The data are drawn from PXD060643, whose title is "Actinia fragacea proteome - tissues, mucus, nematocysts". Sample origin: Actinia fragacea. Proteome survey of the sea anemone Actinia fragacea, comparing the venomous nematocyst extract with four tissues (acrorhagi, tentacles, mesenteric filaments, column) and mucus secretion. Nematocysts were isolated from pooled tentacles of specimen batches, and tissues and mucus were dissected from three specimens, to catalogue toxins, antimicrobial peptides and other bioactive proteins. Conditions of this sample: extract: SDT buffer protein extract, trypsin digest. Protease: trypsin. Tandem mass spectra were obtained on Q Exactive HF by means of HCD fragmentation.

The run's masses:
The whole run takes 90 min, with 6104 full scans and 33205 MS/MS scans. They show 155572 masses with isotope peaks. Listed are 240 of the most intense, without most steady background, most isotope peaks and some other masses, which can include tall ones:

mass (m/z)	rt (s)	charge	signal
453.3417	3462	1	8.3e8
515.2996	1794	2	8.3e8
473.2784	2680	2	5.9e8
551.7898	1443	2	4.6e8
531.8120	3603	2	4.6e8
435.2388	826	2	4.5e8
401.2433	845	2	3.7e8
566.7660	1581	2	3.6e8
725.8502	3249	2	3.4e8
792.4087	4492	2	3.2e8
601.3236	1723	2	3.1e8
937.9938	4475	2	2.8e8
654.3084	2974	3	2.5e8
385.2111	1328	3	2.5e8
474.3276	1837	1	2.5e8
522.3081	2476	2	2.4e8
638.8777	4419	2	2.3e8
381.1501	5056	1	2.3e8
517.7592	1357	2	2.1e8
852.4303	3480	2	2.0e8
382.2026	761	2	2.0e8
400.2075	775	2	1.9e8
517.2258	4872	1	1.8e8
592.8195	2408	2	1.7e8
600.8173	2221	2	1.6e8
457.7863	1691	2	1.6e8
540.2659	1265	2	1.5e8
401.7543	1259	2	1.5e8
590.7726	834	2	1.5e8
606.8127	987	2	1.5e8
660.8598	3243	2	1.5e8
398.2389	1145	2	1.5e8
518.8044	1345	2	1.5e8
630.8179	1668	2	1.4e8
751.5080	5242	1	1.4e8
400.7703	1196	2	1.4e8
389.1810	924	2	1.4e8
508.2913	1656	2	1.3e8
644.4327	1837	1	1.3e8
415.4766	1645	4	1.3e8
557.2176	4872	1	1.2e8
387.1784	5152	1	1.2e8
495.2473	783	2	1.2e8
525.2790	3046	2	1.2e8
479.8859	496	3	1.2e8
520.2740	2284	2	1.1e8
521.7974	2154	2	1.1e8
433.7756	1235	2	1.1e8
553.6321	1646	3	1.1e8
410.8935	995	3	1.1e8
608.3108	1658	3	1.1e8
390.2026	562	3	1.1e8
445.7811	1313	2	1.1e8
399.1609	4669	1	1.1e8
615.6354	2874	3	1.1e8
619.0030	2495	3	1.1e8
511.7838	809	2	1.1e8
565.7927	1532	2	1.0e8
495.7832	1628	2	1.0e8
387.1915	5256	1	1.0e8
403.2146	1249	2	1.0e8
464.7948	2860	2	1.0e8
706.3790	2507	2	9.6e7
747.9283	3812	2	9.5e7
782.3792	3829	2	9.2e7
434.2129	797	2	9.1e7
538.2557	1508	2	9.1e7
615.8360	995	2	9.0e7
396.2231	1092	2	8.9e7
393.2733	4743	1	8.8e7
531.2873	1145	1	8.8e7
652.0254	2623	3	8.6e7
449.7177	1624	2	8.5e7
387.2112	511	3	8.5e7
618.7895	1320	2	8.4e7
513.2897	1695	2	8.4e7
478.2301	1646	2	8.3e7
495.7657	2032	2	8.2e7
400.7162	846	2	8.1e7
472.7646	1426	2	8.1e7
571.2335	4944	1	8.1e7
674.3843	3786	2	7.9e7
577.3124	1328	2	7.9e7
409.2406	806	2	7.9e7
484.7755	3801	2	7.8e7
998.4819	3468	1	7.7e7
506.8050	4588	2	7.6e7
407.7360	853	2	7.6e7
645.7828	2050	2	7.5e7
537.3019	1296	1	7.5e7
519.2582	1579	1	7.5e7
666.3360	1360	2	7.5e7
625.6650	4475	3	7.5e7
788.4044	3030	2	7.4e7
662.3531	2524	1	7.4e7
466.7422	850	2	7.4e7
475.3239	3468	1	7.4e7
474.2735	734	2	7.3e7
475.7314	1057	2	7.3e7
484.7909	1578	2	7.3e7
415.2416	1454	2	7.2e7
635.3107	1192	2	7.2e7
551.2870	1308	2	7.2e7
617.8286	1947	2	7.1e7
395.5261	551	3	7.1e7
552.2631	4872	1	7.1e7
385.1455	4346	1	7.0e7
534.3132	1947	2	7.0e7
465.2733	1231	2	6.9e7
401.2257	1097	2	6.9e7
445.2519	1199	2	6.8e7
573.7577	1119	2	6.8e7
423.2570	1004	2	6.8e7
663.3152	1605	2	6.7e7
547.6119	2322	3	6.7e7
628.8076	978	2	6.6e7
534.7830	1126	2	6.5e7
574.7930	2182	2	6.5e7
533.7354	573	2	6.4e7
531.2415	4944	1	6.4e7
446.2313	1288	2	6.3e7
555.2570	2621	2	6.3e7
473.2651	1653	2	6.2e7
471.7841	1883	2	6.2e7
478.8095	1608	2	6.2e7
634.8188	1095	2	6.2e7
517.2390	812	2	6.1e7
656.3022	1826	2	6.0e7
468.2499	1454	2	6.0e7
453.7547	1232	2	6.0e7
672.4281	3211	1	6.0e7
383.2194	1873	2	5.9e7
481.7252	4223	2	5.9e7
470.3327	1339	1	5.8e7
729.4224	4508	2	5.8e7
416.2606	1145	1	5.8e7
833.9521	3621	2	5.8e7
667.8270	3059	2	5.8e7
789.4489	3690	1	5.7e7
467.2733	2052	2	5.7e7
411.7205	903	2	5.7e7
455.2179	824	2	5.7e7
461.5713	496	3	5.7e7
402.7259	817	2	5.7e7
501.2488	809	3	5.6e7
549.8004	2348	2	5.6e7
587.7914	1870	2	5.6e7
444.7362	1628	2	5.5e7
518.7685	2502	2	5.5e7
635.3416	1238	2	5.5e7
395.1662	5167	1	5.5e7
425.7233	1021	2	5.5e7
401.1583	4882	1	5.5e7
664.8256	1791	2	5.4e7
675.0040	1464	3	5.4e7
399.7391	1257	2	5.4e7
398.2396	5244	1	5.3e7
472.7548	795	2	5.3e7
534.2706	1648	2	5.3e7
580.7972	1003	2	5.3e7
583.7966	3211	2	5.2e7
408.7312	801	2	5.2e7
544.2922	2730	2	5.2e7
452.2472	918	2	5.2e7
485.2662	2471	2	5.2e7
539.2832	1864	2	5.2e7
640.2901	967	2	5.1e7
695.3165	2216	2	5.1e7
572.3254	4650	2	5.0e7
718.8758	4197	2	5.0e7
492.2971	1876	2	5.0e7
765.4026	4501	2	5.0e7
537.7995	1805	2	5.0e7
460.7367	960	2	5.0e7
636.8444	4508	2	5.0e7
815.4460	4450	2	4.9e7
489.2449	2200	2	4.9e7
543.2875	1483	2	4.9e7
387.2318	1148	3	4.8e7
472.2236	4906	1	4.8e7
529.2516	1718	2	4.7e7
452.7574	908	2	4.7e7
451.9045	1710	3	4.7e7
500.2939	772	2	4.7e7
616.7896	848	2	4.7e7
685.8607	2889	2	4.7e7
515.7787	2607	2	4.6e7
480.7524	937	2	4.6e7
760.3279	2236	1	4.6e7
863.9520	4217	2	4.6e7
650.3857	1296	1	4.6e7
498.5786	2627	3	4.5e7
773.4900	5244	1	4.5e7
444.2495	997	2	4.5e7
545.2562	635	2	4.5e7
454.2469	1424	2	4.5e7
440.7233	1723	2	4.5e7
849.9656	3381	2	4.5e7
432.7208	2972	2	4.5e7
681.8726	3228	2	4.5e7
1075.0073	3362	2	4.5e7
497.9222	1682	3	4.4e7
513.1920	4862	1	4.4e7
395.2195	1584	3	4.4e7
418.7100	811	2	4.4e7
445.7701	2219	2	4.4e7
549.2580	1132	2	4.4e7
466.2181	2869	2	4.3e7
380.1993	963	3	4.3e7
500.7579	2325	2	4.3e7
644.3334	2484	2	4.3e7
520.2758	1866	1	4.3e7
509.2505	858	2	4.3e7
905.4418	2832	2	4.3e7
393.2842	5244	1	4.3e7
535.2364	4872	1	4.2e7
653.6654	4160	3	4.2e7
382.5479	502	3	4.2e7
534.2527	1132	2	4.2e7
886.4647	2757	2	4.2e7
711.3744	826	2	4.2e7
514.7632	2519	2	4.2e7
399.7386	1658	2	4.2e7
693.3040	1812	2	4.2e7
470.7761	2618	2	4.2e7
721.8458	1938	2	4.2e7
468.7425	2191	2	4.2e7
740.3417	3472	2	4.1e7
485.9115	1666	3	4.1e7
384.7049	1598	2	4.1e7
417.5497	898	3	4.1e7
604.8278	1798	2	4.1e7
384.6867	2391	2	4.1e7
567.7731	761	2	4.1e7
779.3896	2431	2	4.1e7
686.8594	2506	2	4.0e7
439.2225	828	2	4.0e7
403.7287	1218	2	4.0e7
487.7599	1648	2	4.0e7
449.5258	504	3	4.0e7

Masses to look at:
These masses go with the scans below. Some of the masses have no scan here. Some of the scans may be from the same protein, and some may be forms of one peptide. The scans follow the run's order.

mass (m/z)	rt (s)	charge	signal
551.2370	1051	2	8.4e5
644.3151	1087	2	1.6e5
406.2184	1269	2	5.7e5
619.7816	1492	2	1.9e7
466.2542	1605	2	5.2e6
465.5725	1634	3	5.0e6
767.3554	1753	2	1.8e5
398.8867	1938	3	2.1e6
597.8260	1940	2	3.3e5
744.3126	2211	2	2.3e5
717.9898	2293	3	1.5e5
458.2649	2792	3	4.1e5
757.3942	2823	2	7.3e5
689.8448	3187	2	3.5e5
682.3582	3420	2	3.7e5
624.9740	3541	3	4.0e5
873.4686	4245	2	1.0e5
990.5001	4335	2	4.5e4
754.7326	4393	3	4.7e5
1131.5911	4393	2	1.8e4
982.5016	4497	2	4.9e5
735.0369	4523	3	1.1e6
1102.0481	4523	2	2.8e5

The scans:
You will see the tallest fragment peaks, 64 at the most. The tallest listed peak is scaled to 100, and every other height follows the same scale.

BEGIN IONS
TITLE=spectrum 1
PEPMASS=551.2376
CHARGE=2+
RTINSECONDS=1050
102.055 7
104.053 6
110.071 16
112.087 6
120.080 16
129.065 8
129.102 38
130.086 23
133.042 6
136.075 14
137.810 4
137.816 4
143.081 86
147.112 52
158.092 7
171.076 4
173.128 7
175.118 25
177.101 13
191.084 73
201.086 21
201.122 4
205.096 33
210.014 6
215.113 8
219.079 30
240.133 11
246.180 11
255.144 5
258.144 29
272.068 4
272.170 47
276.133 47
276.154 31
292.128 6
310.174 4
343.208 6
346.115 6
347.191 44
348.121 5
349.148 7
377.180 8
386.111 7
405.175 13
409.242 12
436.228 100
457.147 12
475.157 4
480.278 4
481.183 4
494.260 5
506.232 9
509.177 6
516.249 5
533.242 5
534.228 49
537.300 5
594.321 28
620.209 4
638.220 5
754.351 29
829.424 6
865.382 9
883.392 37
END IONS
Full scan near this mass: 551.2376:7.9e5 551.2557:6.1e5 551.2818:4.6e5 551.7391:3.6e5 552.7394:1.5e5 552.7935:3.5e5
Marked peaks:
147.112,y(1)
246.180,y(2)
409.242,y(3)
480.278,y(4)
537.300,y(5)
594.321,y(6)
754.351,y(7)
883.392,y(8)
219.079,b(2)
348.121,b(3)
129.102,y(1)-H2O
130.086,y(1)-NH3
865.382,y(8)-H2O
191.084,a(2)
292.128,internal-GAY
346.115,internal-C(cam)GGA
349.148,internal-GGAY
102.055,immonium E
104.053,immonium M
133.042,immonium C(cam)
136.075,immonium Y
Suggested sequence: SMEC(cam)GGAYVK (99%)

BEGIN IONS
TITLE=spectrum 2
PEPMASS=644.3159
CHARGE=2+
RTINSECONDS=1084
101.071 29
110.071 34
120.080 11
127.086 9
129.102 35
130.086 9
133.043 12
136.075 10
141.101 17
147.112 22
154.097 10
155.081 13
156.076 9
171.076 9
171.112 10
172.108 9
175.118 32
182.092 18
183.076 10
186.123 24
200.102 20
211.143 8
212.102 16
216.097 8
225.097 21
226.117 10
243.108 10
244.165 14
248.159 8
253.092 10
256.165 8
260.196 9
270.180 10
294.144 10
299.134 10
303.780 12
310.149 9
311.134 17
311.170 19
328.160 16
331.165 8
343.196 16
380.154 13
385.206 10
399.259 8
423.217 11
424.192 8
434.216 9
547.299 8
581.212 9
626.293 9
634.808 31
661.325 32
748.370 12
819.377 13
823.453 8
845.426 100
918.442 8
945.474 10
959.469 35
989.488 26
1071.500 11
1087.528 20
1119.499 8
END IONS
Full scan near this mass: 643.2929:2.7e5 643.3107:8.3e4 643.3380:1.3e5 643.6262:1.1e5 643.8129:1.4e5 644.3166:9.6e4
Marked peaks:
175.118,y(1)
434.216,y(3)
547.299,y(4)
748.370,y(6)
845.426,y(7)
423.217,y(7)++
959.469,y(8)
1087.528,y(9)
200.102,b(2)
328.160,b(3)
626.293,b(6)
182.092,b(2)-H2O
183.076,b(2)-NH3
310.149,b(3)-H2O
311.134,b(3)-NH3
424.192,b(4)-H2O
101.071,a(1)
172.108,a(2)
634.808,precursor-H2O++
212.102,internal-NP
243.108,internal-QN
299.134,internal-NPS
Suggested sequence: QAQNPSNIQMR as its M+1 isotope (99%)

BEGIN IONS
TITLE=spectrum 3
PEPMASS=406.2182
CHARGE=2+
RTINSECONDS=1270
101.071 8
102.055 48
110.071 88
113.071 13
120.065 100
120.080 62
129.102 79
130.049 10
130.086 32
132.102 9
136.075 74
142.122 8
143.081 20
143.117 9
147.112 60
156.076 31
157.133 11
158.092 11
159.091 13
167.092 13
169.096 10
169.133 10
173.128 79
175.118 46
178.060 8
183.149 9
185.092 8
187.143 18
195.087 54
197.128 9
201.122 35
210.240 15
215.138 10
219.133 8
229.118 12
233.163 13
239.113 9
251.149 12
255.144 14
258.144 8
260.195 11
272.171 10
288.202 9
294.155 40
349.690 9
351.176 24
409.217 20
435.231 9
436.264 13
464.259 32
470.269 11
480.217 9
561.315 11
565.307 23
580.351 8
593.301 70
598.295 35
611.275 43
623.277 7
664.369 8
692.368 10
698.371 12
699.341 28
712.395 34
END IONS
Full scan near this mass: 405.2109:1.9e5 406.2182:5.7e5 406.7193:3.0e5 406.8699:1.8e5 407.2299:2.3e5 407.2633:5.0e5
Marked peaks:
120.065,y(1)
219.133,y(2)
195.087,b(2)
294.155,b(3)
351.176,b(4)
464.259,b(5)
593.301,b(6)
692.368,b(7)
102.055,y(1)-H2O
201.122,y(2)-H2O
167.092,a(2)
436.264,a(5)
565.307,a(6)
110.071,immonium H
Suggested sequence: GHVGIEVT (99%)

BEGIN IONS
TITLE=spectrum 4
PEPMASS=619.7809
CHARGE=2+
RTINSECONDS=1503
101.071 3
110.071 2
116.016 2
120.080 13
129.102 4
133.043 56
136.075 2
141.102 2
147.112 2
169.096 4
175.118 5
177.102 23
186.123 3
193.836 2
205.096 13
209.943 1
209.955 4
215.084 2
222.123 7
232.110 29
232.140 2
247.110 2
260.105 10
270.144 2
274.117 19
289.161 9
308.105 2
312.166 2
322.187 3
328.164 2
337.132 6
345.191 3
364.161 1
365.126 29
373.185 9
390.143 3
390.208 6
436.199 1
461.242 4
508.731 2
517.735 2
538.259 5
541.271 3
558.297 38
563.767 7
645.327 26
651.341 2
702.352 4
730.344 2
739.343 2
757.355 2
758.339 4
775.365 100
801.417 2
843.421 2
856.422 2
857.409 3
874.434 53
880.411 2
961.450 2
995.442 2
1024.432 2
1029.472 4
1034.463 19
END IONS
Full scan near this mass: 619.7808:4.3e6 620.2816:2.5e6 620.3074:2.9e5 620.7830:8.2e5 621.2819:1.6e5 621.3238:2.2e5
Marked peaks: none
Suggested sequence: unknown

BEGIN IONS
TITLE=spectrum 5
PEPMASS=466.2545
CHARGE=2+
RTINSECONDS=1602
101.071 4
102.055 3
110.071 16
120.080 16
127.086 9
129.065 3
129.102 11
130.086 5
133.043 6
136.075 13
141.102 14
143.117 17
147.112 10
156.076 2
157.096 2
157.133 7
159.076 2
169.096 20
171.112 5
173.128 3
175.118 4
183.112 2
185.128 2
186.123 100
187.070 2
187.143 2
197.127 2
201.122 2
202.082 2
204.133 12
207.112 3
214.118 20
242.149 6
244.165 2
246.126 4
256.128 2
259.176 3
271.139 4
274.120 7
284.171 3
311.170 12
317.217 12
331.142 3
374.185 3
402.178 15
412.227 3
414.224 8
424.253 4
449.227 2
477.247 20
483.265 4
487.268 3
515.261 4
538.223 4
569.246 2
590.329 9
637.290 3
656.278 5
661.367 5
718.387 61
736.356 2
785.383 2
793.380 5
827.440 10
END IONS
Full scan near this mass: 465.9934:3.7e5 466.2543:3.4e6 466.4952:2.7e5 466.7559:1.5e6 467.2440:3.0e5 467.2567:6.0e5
Marked peaks:
147.112,y(1)
204.133,y(2)
317.217,y(3)
590.329,y(5)
661.367,y(6)
718.387,y(7)
214.118,b(2)
271.139,b(3)
129.102,y(1)-H2O
130.086,y(1)-NH3
186.123,a(2)
101.071,internal-GA-CO
129.065,internal-GA
143.117,internal-AV-CO
157.096,internal-VG
171.112,internal-AV
246.126,internal-VC(pam)-CO
274.120,internal-VC(pam)
402.178,internal-GAVC(pam)
Suggested sequence: NVGAVC(pam)IGK (75%)

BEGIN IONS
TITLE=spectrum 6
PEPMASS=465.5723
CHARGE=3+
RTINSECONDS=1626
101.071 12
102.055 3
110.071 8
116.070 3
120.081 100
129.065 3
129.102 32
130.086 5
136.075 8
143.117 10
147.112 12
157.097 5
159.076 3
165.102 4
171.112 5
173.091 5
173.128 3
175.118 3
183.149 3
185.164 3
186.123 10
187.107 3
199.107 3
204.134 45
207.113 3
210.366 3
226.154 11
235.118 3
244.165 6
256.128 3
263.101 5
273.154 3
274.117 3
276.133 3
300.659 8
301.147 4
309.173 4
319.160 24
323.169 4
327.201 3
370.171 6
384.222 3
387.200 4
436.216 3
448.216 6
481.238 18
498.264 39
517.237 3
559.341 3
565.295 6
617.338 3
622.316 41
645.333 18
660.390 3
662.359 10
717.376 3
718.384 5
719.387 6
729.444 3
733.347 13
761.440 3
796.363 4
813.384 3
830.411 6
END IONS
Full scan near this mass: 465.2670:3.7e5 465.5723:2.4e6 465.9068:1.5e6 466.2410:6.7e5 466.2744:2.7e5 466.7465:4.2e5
Marked peaks:
147.112,y(1)
204.134,y(2)
319.160,y(3)
565.295,y(5)
622.316,y(6)
327.201,b(3)
384.222,b(4)
498.264,b(5)
645.333,b(6)
323.169,b(6)++
387.200,b(7)++
830.411,b(8)
129.102,y(1)-H2O
130.086,y(1)-NH3
186.123,y(2)-H2O
187.107,y(2)-NH3
301.147,y(3)-H2O
448.216,y(4)-H2O
733.347,y(7)-NH3
481.238,b(5)-NH3
813.384,b(8)-NH3
617.338,a(6)
157.097,internal-GV
263.101,internal-FD
276.133,internal-FQ
101.071,immonium Q
120.081,immonium F
Suggested sequence: K(me)PSGNFQGVFDGK (80%)

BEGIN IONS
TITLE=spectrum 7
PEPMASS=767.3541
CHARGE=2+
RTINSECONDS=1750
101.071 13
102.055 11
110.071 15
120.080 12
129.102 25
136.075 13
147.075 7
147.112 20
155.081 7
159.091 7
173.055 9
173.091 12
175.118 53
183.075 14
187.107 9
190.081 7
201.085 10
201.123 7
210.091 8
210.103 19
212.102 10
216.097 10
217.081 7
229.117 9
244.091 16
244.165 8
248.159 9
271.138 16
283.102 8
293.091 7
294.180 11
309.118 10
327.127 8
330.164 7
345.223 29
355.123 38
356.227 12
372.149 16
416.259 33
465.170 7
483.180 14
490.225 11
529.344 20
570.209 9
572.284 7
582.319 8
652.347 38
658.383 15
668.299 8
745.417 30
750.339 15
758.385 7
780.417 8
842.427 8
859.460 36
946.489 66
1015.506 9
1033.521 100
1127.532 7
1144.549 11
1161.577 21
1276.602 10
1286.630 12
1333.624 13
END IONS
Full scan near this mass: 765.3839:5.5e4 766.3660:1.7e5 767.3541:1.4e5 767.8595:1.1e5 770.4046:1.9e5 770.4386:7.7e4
Marked peaks:
175.118,y(1)
345.223,y(3)
416.259,y(4)
529.344,y(5)
658.383,y(6)
745.417,y(7)
859.460,y(8)
946.489,y(9)
1033.521,y(10)
1161.577,y(11)
1276.602,y(12)
1333.624,y(13)
201.085,b(2)
842.427,y(8)-NH3
1015.506,y(10)-H2O
1144.549,y(11)-NH3
572.284,y(11)-H2O++
183.075,b(2)-H2O
355.123,b(4)-H2O
483.180,b(5)-H2O
570.209,b(6)-H2O
102.055,a(1)
173.091,a(2)
173.055,internal-GD
216.097,internal-QS
217.081,internal-SE
244.091,internal-DQ
330.164,internal-SEL
372.149,internal-AGDQ
101.071,immonium Q
Suggested sequence: EAGDQSSNSELAGLR (90%)

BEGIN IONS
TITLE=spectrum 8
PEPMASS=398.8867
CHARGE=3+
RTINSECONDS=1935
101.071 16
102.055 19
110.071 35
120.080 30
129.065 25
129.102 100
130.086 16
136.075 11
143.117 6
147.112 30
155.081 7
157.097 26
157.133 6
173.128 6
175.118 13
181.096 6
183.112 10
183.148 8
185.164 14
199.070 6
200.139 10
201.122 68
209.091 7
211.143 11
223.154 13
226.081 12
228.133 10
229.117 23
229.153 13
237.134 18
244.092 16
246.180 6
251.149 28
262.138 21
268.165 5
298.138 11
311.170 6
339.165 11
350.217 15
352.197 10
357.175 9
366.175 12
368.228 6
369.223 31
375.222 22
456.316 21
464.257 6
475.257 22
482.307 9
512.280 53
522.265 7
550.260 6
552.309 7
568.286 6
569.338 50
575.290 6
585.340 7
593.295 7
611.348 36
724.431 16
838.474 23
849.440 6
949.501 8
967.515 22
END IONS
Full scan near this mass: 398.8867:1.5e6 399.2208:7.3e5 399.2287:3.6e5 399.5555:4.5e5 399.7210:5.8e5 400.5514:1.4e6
Marked peaks:
147.112,y(1)
262.138,y(2)
375.222,y(3)
512.280,y(4)
611.348,y(5)
724.431,y(6)
838.474,y(7)
967.515,y(8)
129.065,b(2)
228.133,b(3)
357.175,b(4)
129.102,y(1)-H2O
130.086,y(1)-NH3
949.501,y(8)-H2O
475.257,y(8)-H2O++
339.165,b(4)-H2O
101.071,a(2)
200.139,a(3)
350.217,internal-LVH
366.175,internal-HID
464.257,internal-NLVH
102.055,immonium E
110.071,immonium H
Suggested sequence: AGVENLVHIDK (99%)

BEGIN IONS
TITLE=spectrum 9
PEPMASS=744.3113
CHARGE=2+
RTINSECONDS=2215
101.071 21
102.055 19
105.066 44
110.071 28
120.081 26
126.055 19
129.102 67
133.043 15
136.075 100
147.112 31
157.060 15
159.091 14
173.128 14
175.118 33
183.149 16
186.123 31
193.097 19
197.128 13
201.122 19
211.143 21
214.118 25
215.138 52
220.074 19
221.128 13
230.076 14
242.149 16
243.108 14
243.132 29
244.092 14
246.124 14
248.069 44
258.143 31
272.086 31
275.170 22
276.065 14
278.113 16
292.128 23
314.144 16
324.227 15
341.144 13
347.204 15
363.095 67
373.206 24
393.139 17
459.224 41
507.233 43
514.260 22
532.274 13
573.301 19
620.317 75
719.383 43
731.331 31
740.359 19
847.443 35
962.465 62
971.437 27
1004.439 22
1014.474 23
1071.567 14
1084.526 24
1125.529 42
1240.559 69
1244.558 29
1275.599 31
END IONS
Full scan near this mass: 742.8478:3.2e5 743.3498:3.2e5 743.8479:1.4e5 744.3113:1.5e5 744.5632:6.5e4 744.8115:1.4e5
Marked peaks:
175.118,y(1)
347.204,y(3)
507.233,y(4)
620.317,y(5)
719.383,y(6)
847.443,y(7)
962.465,y(8)
1125.529,y(9)
1240.559,y(10)
248.069,b(2)
363.095,b(3)
220.074,a(2)
101.071,immonium Q
133.043,immonium C(cam)
136.075,immonium Y
Suggested sequence: SC(cam)DYDQVLC(cam)TAR (99%)

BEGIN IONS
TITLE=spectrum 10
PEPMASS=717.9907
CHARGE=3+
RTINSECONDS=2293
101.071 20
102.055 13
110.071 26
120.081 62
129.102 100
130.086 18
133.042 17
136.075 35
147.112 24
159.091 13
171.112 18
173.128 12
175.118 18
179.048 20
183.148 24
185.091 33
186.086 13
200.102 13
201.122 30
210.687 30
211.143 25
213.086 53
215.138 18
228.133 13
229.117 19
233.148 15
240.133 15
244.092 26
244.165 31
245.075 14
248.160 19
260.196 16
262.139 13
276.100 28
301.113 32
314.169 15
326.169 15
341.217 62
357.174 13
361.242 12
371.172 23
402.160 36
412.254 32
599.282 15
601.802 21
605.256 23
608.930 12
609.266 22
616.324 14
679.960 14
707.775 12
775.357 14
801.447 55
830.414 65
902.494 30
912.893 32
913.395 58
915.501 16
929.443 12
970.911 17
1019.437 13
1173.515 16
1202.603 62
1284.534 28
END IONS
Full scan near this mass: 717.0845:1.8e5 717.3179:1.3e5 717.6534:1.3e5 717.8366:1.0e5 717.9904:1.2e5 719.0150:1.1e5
Marked peaks:
147.112,y(1)
244.165,y(2)
341.217,y(3)
171.112,y(3)++
412.254,y(4)
1284.534,y(11)
912.893,y(16)++
608.930,y(16)+++
211.143,b(2)
326.169,b(3)
129.102,y(1)-H2O
130.086,y(1)-NH3
183.148,a(2)
102.055,immonium E
159.091,immonium W
609.266,y(16)+++ 13C
913.395,y(16)++ 13C
Suggested sequence: IPDPDAEKPDDWDEDAPPK as its M+2 isotope (90%)

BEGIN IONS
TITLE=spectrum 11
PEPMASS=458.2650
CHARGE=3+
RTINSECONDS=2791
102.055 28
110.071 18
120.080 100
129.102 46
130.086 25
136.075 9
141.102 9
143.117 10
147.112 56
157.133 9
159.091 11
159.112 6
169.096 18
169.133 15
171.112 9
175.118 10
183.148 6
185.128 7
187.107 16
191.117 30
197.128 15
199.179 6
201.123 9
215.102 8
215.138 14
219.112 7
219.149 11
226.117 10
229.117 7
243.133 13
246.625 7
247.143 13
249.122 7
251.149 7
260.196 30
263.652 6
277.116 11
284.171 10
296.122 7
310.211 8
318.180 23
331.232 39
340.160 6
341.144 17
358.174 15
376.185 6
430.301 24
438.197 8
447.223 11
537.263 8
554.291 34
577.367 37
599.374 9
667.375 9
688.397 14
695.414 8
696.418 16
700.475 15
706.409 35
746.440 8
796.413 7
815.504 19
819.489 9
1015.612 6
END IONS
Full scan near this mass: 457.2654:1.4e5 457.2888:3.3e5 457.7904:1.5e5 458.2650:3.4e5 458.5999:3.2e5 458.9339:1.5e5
Marked peaks:
147.112,y(1)
260.196,y(2)
331.232,y(3)
430.301,y(4)
577.367,y(5)
706.409,y(6)
819.489,y(7)
1015.612,y(9)
358.174,b(3)
554.291,b(5)
667.375,b(6)
796.413,b(7)
129.102,y(1)-H2O
130.086,y(1)-NH3
688.397,y(6)-H2O
340.160,b(3)-H2O
341.144,b(3)-NH3
438.197,b(4)-NH3
219.112,b(4)-H2O++
537.263,b(5)-NH3
143.117,internal-VA-CO
157.133,internal-AI-CO
169.133,internal-PV-CO
171.112,internal-VA
185.128,internal-AI
197.128,internal-PV
215.138,internal-LE-CO
219.149,internal-FV-CO
243.133,internal-LE
247.143,internal-FV
249.122,internal-EF-CO
277.116,internal-EF
310.211,internal-PVL
318.180,internal-FVA
376.185,internal-EFV
447.223,internal-EFVA
102.055,immonium E
120.080,immonium F
Suggested sequence: NDKPVLEFVAIK (99%)

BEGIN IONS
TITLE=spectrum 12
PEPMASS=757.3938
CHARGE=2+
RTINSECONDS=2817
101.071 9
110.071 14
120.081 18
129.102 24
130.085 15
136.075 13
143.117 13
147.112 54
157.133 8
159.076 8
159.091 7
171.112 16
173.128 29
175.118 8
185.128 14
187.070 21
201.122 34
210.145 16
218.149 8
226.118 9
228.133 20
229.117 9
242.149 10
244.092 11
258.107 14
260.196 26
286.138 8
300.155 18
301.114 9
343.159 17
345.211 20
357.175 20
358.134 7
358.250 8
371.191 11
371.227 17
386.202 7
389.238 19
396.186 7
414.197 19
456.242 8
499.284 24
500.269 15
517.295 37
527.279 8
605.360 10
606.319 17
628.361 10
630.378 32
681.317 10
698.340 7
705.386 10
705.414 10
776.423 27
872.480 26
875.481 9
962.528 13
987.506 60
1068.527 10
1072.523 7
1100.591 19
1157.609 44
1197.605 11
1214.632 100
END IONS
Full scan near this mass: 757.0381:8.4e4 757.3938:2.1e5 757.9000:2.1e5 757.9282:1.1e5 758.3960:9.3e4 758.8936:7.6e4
Marked peaks:
147.112,y(1)
260.196,y(2)
389.238,y(3)
517.295,y(4)
630.378,y(5)
872.480,y(7)
987.506,y(8)
1100.591,y(9)
1157.609,y(10)
1214.632,y(11)
187.070,b(2)
300.155,b(3)
357.175,b(4)
414.197,b(5)
527.279,b(6)
129.102,y(1)-H2O
130.085,y(1)-NH3
371.227,y(3)-H2O
499.284,y(4)-H2O
500.269,y(4)-NH3
1197.605,y(11)-NH3
396.186,b(5)-H2O
159.076,a(2)
386.202,a(5)
143.117,internal-IG-CO
171.112,internal-IG
201.122,internal-DI-CO
228.133,internal-IGG
229.117,internal-DI
242.149,internal-QI
258.107,internal-QE
286.138,internal-DIG
343.159,internal-LDN
358.134,internal-DNQ
371.191,internal-IQE
101.071,immonium Q
Suggested sequence: ADIGGLDNQIQEIK (99%)

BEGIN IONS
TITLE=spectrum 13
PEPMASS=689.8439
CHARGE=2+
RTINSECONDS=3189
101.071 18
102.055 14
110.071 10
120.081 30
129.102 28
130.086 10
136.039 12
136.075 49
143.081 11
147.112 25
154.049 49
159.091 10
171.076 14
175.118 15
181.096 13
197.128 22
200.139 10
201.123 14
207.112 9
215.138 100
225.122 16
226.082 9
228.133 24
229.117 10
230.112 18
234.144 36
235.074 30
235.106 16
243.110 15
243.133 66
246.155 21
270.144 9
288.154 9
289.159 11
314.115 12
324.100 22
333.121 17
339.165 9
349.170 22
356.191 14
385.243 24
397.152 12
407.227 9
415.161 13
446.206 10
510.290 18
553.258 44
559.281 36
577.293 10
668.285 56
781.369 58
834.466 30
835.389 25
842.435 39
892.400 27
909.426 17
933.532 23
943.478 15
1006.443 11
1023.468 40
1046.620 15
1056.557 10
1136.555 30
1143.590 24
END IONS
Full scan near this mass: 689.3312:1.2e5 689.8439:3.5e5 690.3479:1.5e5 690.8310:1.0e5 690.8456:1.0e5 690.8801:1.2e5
Marked peaks:
147.112,y(1)
234.144,y(2)
349.170,y(3)
553.258,y(5)
668.285,y(6)
781.369,y(7)
909.426,y(8)
1023.468,y(9)
1136.555,y(10)
243.133,b(2)
129.102,y(1)-H2O
130.086,y(1)-NH3
892.400,y(8)-NH3
1006.443,y(9)-NH3
225.122,b(2)-H2O
102.055,a(1)
215.138,a(2)
200.139,internal-LN-CO
201.123,internal-LD-CO
228.133,internal-LN
229.117,internal-LD
243.110,internal-NQ
356.191,internal-LNQ
101.071,immonium Q
120.081,immonium F
Suggested sequence: ELLNQLDGFDSK (99%)

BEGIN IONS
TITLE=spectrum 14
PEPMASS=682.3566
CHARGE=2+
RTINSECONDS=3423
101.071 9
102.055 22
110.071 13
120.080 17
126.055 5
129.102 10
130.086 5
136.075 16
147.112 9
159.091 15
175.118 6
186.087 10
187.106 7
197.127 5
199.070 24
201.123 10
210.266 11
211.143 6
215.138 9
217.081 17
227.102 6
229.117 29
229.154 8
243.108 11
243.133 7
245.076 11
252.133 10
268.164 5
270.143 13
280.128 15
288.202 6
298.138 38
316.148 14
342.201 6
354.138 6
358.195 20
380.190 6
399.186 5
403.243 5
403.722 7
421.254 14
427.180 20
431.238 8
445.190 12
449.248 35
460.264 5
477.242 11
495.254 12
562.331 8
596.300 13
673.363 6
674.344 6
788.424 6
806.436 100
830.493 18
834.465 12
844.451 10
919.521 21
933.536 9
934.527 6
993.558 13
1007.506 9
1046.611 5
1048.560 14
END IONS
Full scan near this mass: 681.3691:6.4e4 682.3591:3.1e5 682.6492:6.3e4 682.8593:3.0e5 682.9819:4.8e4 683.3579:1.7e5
Marked peaks:
358.195,y(3)
495.254,y(4)
596.300,y(5)
806.436,y(7)
403.722,y(7)++
919.521,y(8)
460.264,y(8)++
1048.560,y(9)
217.081,b(2)
316.148,b(3)
445.190,b(4)
243.133,y(2)-H2O
477.242,y(4)-H2O
788.424,y(7)-H2O
199.070,b(2)-H2O
298.138,b(3)-H2O
427.180,b(4)-H2O
102.055,a(1)
187.106,internal-SV
197.127,internal-LT-H2O
201.123,internal-VE-CO
211.143,internal-LP
215.138,internal-LT
227.102,internal-PE
229.117,internal-VE
342.201,internal-VEL
449.248,internal-PLTH
110.071,immonium H
Suggested sequence: ESVELPLTHPEL (99%)

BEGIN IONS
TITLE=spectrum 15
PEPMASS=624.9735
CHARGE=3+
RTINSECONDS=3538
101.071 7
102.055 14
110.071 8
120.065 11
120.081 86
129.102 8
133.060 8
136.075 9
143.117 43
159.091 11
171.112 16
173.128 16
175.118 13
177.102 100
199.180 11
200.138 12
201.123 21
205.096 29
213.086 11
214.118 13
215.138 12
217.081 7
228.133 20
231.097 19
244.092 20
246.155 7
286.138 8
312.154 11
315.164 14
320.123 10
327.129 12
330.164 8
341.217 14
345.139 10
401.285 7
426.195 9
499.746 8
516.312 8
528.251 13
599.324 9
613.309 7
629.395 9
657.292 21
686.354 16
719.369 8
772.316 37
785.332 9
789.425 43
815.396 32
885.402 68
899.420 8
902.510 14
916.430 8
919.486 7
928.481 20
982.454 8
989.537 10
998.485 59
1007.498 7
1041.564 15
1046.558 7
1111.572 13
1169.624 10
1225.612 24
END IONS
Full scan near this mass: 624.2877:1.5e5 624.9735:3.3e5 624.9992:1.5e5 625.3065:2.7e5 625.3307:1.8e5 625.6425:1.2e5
Marked peaks:
175.118,y(1)
528.251,y(4)
657.292,y(5)
772.316,y(6)
885.402,y(7)
998.485,y(8)
499.746,y(8)++
1111.572,y(9)
1225.612,y(10)
613.309,y(10)++
205.096,b(2)
320.123,b(3)
177.102,a(2)
173.128,internal-TV-CO
200.138,internal-NI-CO
201.123,internal-TV
214.118,internal-VN
217.081,internal-ES
228.133,internal-NI
244.092,internal-DQ
315.164,internal-TVN
327.129,internal-DQT-H2O
341.217,internal-NII
345.139,internal-DQT
101.071,immonium Q
102.055,immonium E
110.071,immonium H
120.081,immonium F
Suggested sequence: GFDQTVNIILDESHER (99%)

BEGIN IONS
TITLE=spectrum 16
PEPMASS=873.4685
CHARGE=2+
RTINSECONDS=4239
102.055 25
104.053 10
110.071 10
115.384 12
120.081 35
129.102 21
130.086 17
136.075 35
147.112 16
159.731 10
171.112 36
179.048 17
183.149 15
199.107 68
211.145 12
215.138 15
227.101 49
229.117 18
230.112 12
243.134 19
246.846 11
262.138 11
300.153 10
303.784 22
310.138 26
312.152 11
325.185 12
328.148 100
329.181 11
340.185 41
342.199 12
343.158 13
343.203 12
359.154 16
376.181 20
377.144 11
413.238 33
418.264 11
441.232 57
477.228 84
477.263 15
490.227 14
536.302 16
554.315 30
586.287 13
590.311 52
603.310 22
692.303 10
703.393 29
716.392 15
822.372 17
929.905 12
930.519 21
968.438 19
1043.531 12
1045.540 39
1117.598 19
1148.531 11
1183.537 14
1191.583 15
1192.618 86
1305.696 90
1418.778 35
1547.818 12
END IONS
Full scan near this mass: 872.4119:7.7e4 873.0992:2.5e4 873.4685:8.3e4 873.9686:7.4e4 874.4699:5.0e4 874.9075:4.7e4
Marked peaks:
147.112,y(1)
262.138,y(2)
376.181,y(3)
477.228,y(4)
590.311,y(5)
703.393,y(6)
930.519,y(8)
1045.540,y(9)
1192.618,y(10)
1305.696,y(11)
1418.778,y(12)
1547.818,y(13)
199.107,b(2)
328.148,b(3)
441.232,b(4)
554.315,b(5)
1043.531,b(9)
129.102,y(1)-H2O
130.086,y(1)-NH3
359.154,y(3)-NH3
310.138,b(3)-H2O
536.302,b(5)-H2O
171.112,a(2)
300.153,a(3)
413.238,a(4)
215.138,internal-IT
227.101,internal-PE
243.134,internal-EI
329.181,internal-ITN
340.185,internal-PEI
343.158,internal-DNI
377.144,internal-FDN
490.227,internal-LFDN
102.055,immonium E
120.081,immonium F
Suggested sequence: TPEILFDNIIITNDK (99%)

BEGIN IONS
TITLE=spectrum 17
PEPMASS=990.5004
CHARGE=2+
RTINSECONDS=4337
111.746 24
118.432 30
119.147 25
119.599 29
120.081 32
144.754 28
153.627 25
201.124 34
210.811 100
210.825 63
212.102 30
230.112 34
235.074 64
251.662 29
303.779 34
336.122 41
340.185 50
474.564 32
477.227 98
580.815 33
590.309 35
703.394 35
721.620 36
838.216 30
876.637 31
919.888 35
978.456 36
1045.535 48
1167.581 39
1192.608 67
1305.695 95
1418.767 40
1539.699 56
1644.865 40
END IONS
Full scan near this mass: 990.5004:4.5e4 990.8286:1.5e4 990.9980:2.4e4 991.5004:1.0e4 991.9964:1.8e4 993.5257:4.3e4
Against scan 16, this peptide measures about 234.06 Da heavier. Shared peaks include that scan's y(4), y(5), y(6), y(9), y(10), y(11) and y(12).
Marked peaks:
477.227,y(4)
590.309,y(5)
703.394,y(6)
1045.535,y(9)
1192.608,y(10)
1305.695,y(11)
1418.767,y(12)
1644.865,y(14)
235.074,b(2)
336.122,b(3)
340.185,internal-PEI
120.081,immonium F
Suggested sequence: SM(ox)TPEILFDNIIITNDK (99%)

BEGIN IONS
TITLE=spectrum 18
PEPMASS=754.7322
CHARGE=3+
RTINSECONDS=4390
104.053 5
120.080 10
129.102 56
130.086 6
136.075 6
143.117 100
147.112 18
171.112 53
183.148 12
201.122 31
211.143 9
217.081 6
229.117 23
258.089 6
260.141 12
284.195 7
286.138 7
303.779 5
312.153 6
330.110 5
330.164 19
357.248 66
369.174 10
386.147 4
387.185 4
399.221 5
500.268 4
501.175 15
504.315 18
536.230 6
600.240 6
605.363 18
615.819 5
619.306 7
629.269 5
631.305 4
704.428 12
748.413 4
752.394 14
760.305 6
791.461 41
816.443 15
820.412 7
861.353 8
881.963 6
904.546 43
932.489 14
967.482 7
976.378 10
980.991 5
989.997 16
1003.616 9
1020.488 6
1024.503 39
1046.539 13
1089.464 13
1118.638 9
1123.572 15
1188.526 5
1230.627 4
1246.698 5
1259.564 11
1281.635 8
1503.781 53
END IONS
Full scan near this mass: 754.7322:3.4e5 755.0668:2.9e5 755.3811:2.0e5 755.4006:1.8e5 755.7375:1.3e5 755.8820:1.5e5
Marked peaks:
147.112,y(1)
357.248,y(3)
504.315,y(4)
605.363,y(5)
704.428,y(6)
791.461,y(7)
904.546,y(8)
1003.616,y(9)
1118.638,y(10)
1246.698,y(11)
1503.781,y(13)
752.394,y(13)++
816.443,y(14)++
881.963,y(15)++
932.489,y(16)++
989.997,y(17)++
1046.539,y(18)++
171.112,b(2)
284.195,b(3)
399.221,b(4)
500.268,b(5)
631.305,b(6)
1259.564,b(11)
129.102,y(1)-H2O
130.086,y(1)-NH3
980.991,y(17)-H2O++
820.412,b(15)-H2O++
143.117,a(2)
183.148,internal-PI-CO
201.122,internal-LS
211.143,internal-PI
217.081,internal-DT
229.117,internal-LD
258.089,internal-PC(cam)
260.141,internal-MK
312.153,internal-LDT-H2O
330.164,internal-LDT
386.147,internal-PC(cam)Q
501.175,internal-PC(cam)QD
600.240,internal-PC(cam)QDV
104.053,immonium M
120.080,immonium F
Suggested sequence: GILDTMKPC(cam)QDVLSVTFPIK (99%)

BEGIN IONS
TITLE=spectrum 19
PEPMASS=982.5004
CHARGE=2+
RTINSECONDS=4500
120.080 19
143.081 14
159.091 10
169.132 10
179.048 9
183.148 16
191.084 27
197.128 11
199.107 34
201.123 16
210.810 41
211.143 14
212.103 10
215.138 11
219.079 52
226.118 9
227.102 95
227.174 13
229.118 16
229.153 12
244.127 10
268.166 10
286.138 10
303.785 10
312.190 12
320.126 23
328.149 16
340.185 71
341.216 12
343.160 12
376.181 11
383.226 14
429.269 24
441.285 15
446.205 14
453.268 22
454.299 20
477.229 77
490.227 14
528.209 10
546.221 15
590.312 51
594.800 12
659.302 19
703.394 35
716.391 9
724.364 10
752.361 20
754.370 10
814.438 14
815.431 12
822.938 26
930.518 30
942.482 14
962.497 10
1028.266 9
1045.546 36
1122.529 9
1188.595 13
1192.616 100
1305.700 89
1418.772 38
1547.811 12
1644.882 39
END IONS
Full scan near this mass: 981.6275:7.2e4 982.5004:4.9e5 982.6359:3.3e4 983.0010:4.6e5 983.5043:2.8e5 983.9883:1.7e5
Against scan 17, the neutral mass is about 16.00 Da lighter. Shared peaks include scan 17's y(4), y(5), y(6), y(9), y(10), y(11), y(12) and y(14). Shifted by that mass: scan 17's b(2) to 219.079, b(3) to 320.126.
Marked peaks:
376.181,y(3)
477.229,y(4)
590.312,y(5)
703.394,y(6)
930.518,y(8)
1045.546,y(9)
1192.616,y(10)
1305.700,y(11)
1418.772,y(12)
1547.811,y(13)
1644.882,y(14)
822.938,y(14)++
219.079,b(2)
320.126,b(3)
546.221,b(5)
659.302,b(6)
244.127,y(2)-H2O
814.438,y(14)-NH3++
528.209,b(5)-H2O
754.370,b(7)-H2O
191.084,a(2)
197.128,internal-IT-H2O
199.107,internal-TP
215.138,internal-IT
227.102,internal-PE
227.174,internal-IL
328.149,internal-TPE
340.185,internal-PEI
341.216,internal-NII
343.160,internal-DNI
453.268,internal-PEIL
454.299,internal-NIII
490.227,internal-LFDN
120.080,immonium F
Suggested sequence: SMTPEILFDNIIITNDK (99%)

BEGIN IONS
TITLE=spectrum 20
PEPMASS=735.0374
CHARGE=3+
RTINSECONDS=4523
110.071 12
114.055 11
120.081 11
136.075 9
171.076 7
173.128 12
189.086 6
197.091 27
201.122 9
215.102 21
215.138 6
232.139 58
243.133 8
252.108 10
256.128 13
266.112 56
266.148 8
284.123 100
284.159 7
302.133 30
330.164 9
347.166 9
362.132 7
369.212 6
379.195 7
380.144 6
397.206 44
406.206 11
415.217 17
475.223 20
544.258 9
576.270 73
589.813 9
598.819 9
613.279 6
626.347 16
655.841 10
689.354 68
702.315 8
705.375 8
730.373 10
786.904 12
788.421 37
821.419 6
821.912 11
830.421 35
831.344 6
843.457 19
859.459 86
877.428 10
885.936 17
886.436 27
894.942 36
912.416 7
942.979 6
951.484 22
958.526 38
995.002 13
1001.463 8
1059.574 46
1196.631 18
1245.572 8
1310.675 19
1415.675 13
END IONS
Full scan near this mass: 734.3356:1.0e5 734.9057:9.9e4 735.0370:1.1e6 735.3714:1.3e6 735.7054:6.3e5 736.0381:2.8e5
Marked peaks:
232.139,y(2)
347.166,y(3)
475.223,y(4)
576.270,y(5)
689.354,y(6)
788.421,y(7)
859.459,y(8)
958.526,y(9)
1059.574,y(10)
1196.631,y(11)
598.819,y(11)++
1310.675,y(12)
655.841,y(12)++
705.375,y(13)++
786.904,y(14)++
830.421,y(15)++
894.942,y(16)++
951.484,y(17)++
995.002,y(18)++
114.055,b(1)
215.102,b(2)
302.133,b(3)
415.217,b(4)
544.258,b(5)
1245.572,b(11)
1415.675,b(13)
589.813,y(11)-H2O++
821.419,y(15)-H2O++
821.912,y(15)-NH3++
885.936,y(16)-H2O++
886.436,y(16)-NH3++
942.979,y(17)-NH3++
197.091,b(2)-H2O
284.123,b(3)-H2O
397.206,b(4)-H2O
613.279,b(6)-H2O
171.076,internal-TS-H2O
173.128,internal-SL-CO
189.086,internal-TS
201.122,internal-SL
215.138,internal-IT
243.133,internal-LE
252.108,internal-NH
330.164,internal-SLE
362.132,internal-ESY-H2O
380.144,internal-ESY
110.071,immonium H
136.075,immonium Y
Suggested sequence: (ac)-ATSLESYVNHTVAVITQDGR (99%)

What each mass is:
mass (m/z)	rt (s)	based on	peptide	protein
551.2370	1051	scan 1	SMEC(cam)GGAYVK	Calnexin-like (A0A6P8HHA9)
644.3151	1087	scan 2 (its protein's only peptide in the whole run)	QAQNPSNIQMR as its M+1 isotope	Pre-mRNA-splicing regulator WTAP-like (A0A6P8HW96) (rests on one peptide)
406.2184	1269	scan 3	GHVGIEVT	Uncharacterized protein LOC116295620 isoform X1 (A0A6P8I381)
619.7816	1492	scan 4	unknown	-
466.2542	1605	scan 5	NVGAVC(pam)IGK (uncertain)	Alpha-adducin-like (A0A6P8HNR1), if the peptide is right
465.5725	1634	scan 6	K(me)PSGNFQGVFDGK (uncertain)	Calnexin-like (A0A6P8HHA9), if the peptide is right
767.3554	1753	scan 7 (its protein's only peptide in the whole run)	EAGDQSSNSELAGLR	Pre-mRNA-splicing regulator WTAP-like (A0A6P8HW96) (rests on one peptide)
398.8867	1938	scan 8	AGVENLVHIDK	Alpha-adducin-like (A0A6P8HNR1)
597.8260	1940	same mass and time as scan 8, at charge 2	AGVENLVHIDK	Alpha-adducin-like (A0A6P8HNR1)
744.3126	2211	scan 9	SC(cam)DYDQVLC(cam)TAR	Alpha-adducin-like (A0A6P8HNR1)
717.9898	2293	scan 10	IPDPDAEKPDDWDEDAPPK as its M+2 isotope	Calnexin-like (A0A6P8HHA9)
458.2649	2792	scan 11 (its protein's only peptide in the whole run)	NDKPVLEFVAIK	ADP-ribose pyrophosphatase, mitochondrial-like (A0A6P8HC54) (rests on one peptide)
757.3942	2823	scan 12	ADIGGLDNQIQEIK	26S proteasome regulatory subunit 4 (A0A6P8ID21)
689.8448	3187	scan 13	ELLNQLDGFDSK	26S proteasome regulatory subunit 4 (A0A6P8ID21)
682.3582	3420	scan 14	ESVELPLTHPEL	26S proteasome regulatory subunit 4 (A0A6P8ID21)
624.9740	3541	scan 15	GFDQTVNIILDESHER	U6 snRNA-associated Sm-like protein LSm8 (A0A6P8IX94)
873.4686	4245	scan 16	TPEILFDNIIITNDK	Calnexin-like (A0A6P8HHA9)
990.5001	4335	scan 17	SM(ox)TPEILFDNIIITNDK	Calnexin-like (A0A6P8HHA9)
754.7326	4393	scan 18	GILDTMKPC(cam)QDVLSVTFPIK	Glutamate dehydrogenase (A0A6P8ICS6)
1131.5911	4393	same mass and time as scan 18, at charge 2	GILDTMKPC(cam)QDVLSVTFPIK	Glutamate dehydrogenase (A0A6P8ICS6)
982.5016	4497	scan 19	SMTPEILFDNIIITNDK	Calnexin-like (A0A6P8HHA9)
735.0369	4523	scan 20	(ac)-ATSLESYVNHTVAVITQDGR	U6 snRNA-associated Sm-like protein LSm8 (A0A6P8IX94)
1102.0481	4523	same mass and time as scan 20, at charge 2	(ac)-ATSLESYVNHTVAVITQDGR	U6 snRNA-associated Sm-like protein LSm8 (A0A6P8IX94)

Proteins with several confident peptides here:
- Scans 1, 10, 16, 17 and 19: 4 peptides of Calnexin-like (LOC116292589, A0A6P8HHA9, Actinia tenebrosa). These scans cover residues 173-182, 309-327 and 443-459 of its 595 residues. Scan 6 may belong here too.
- Scans 2 and 7: 2 peptides of Pre-mRNA-splicing regulator WTAP-like (LOC116295831, A0A6P8HW96, Actinia tenebrosa). These scans cover residues 59-73 and 116-126 of its 421 residues.
- Scans 8 and 9: 2 peptides of Alpha-adducin-like (LOC116291292, A0A6P8HNR1, Actinia tenebrosa). These scans cover residues 146-157 and 319-329 of its 592 residues. Scan 5 may belong here too.
- Scans 12, 13 and 14: 3 peptides of 26S proteasome regulatory subunit 4 (LOC116299347, A0A6P8ID21, Actinia tenebrosa). These scans cover residues 185-210 and 311-322 of its 440 residues.
- Scans 15 and 20: 2 peptides of U6 snRNA-associated Sm-like protein LSm8 (LOC116305917, A0A6P8IX94, Actinia tenebrosa). These scans cover residues 2-21 and 29-44 of its 96 residues.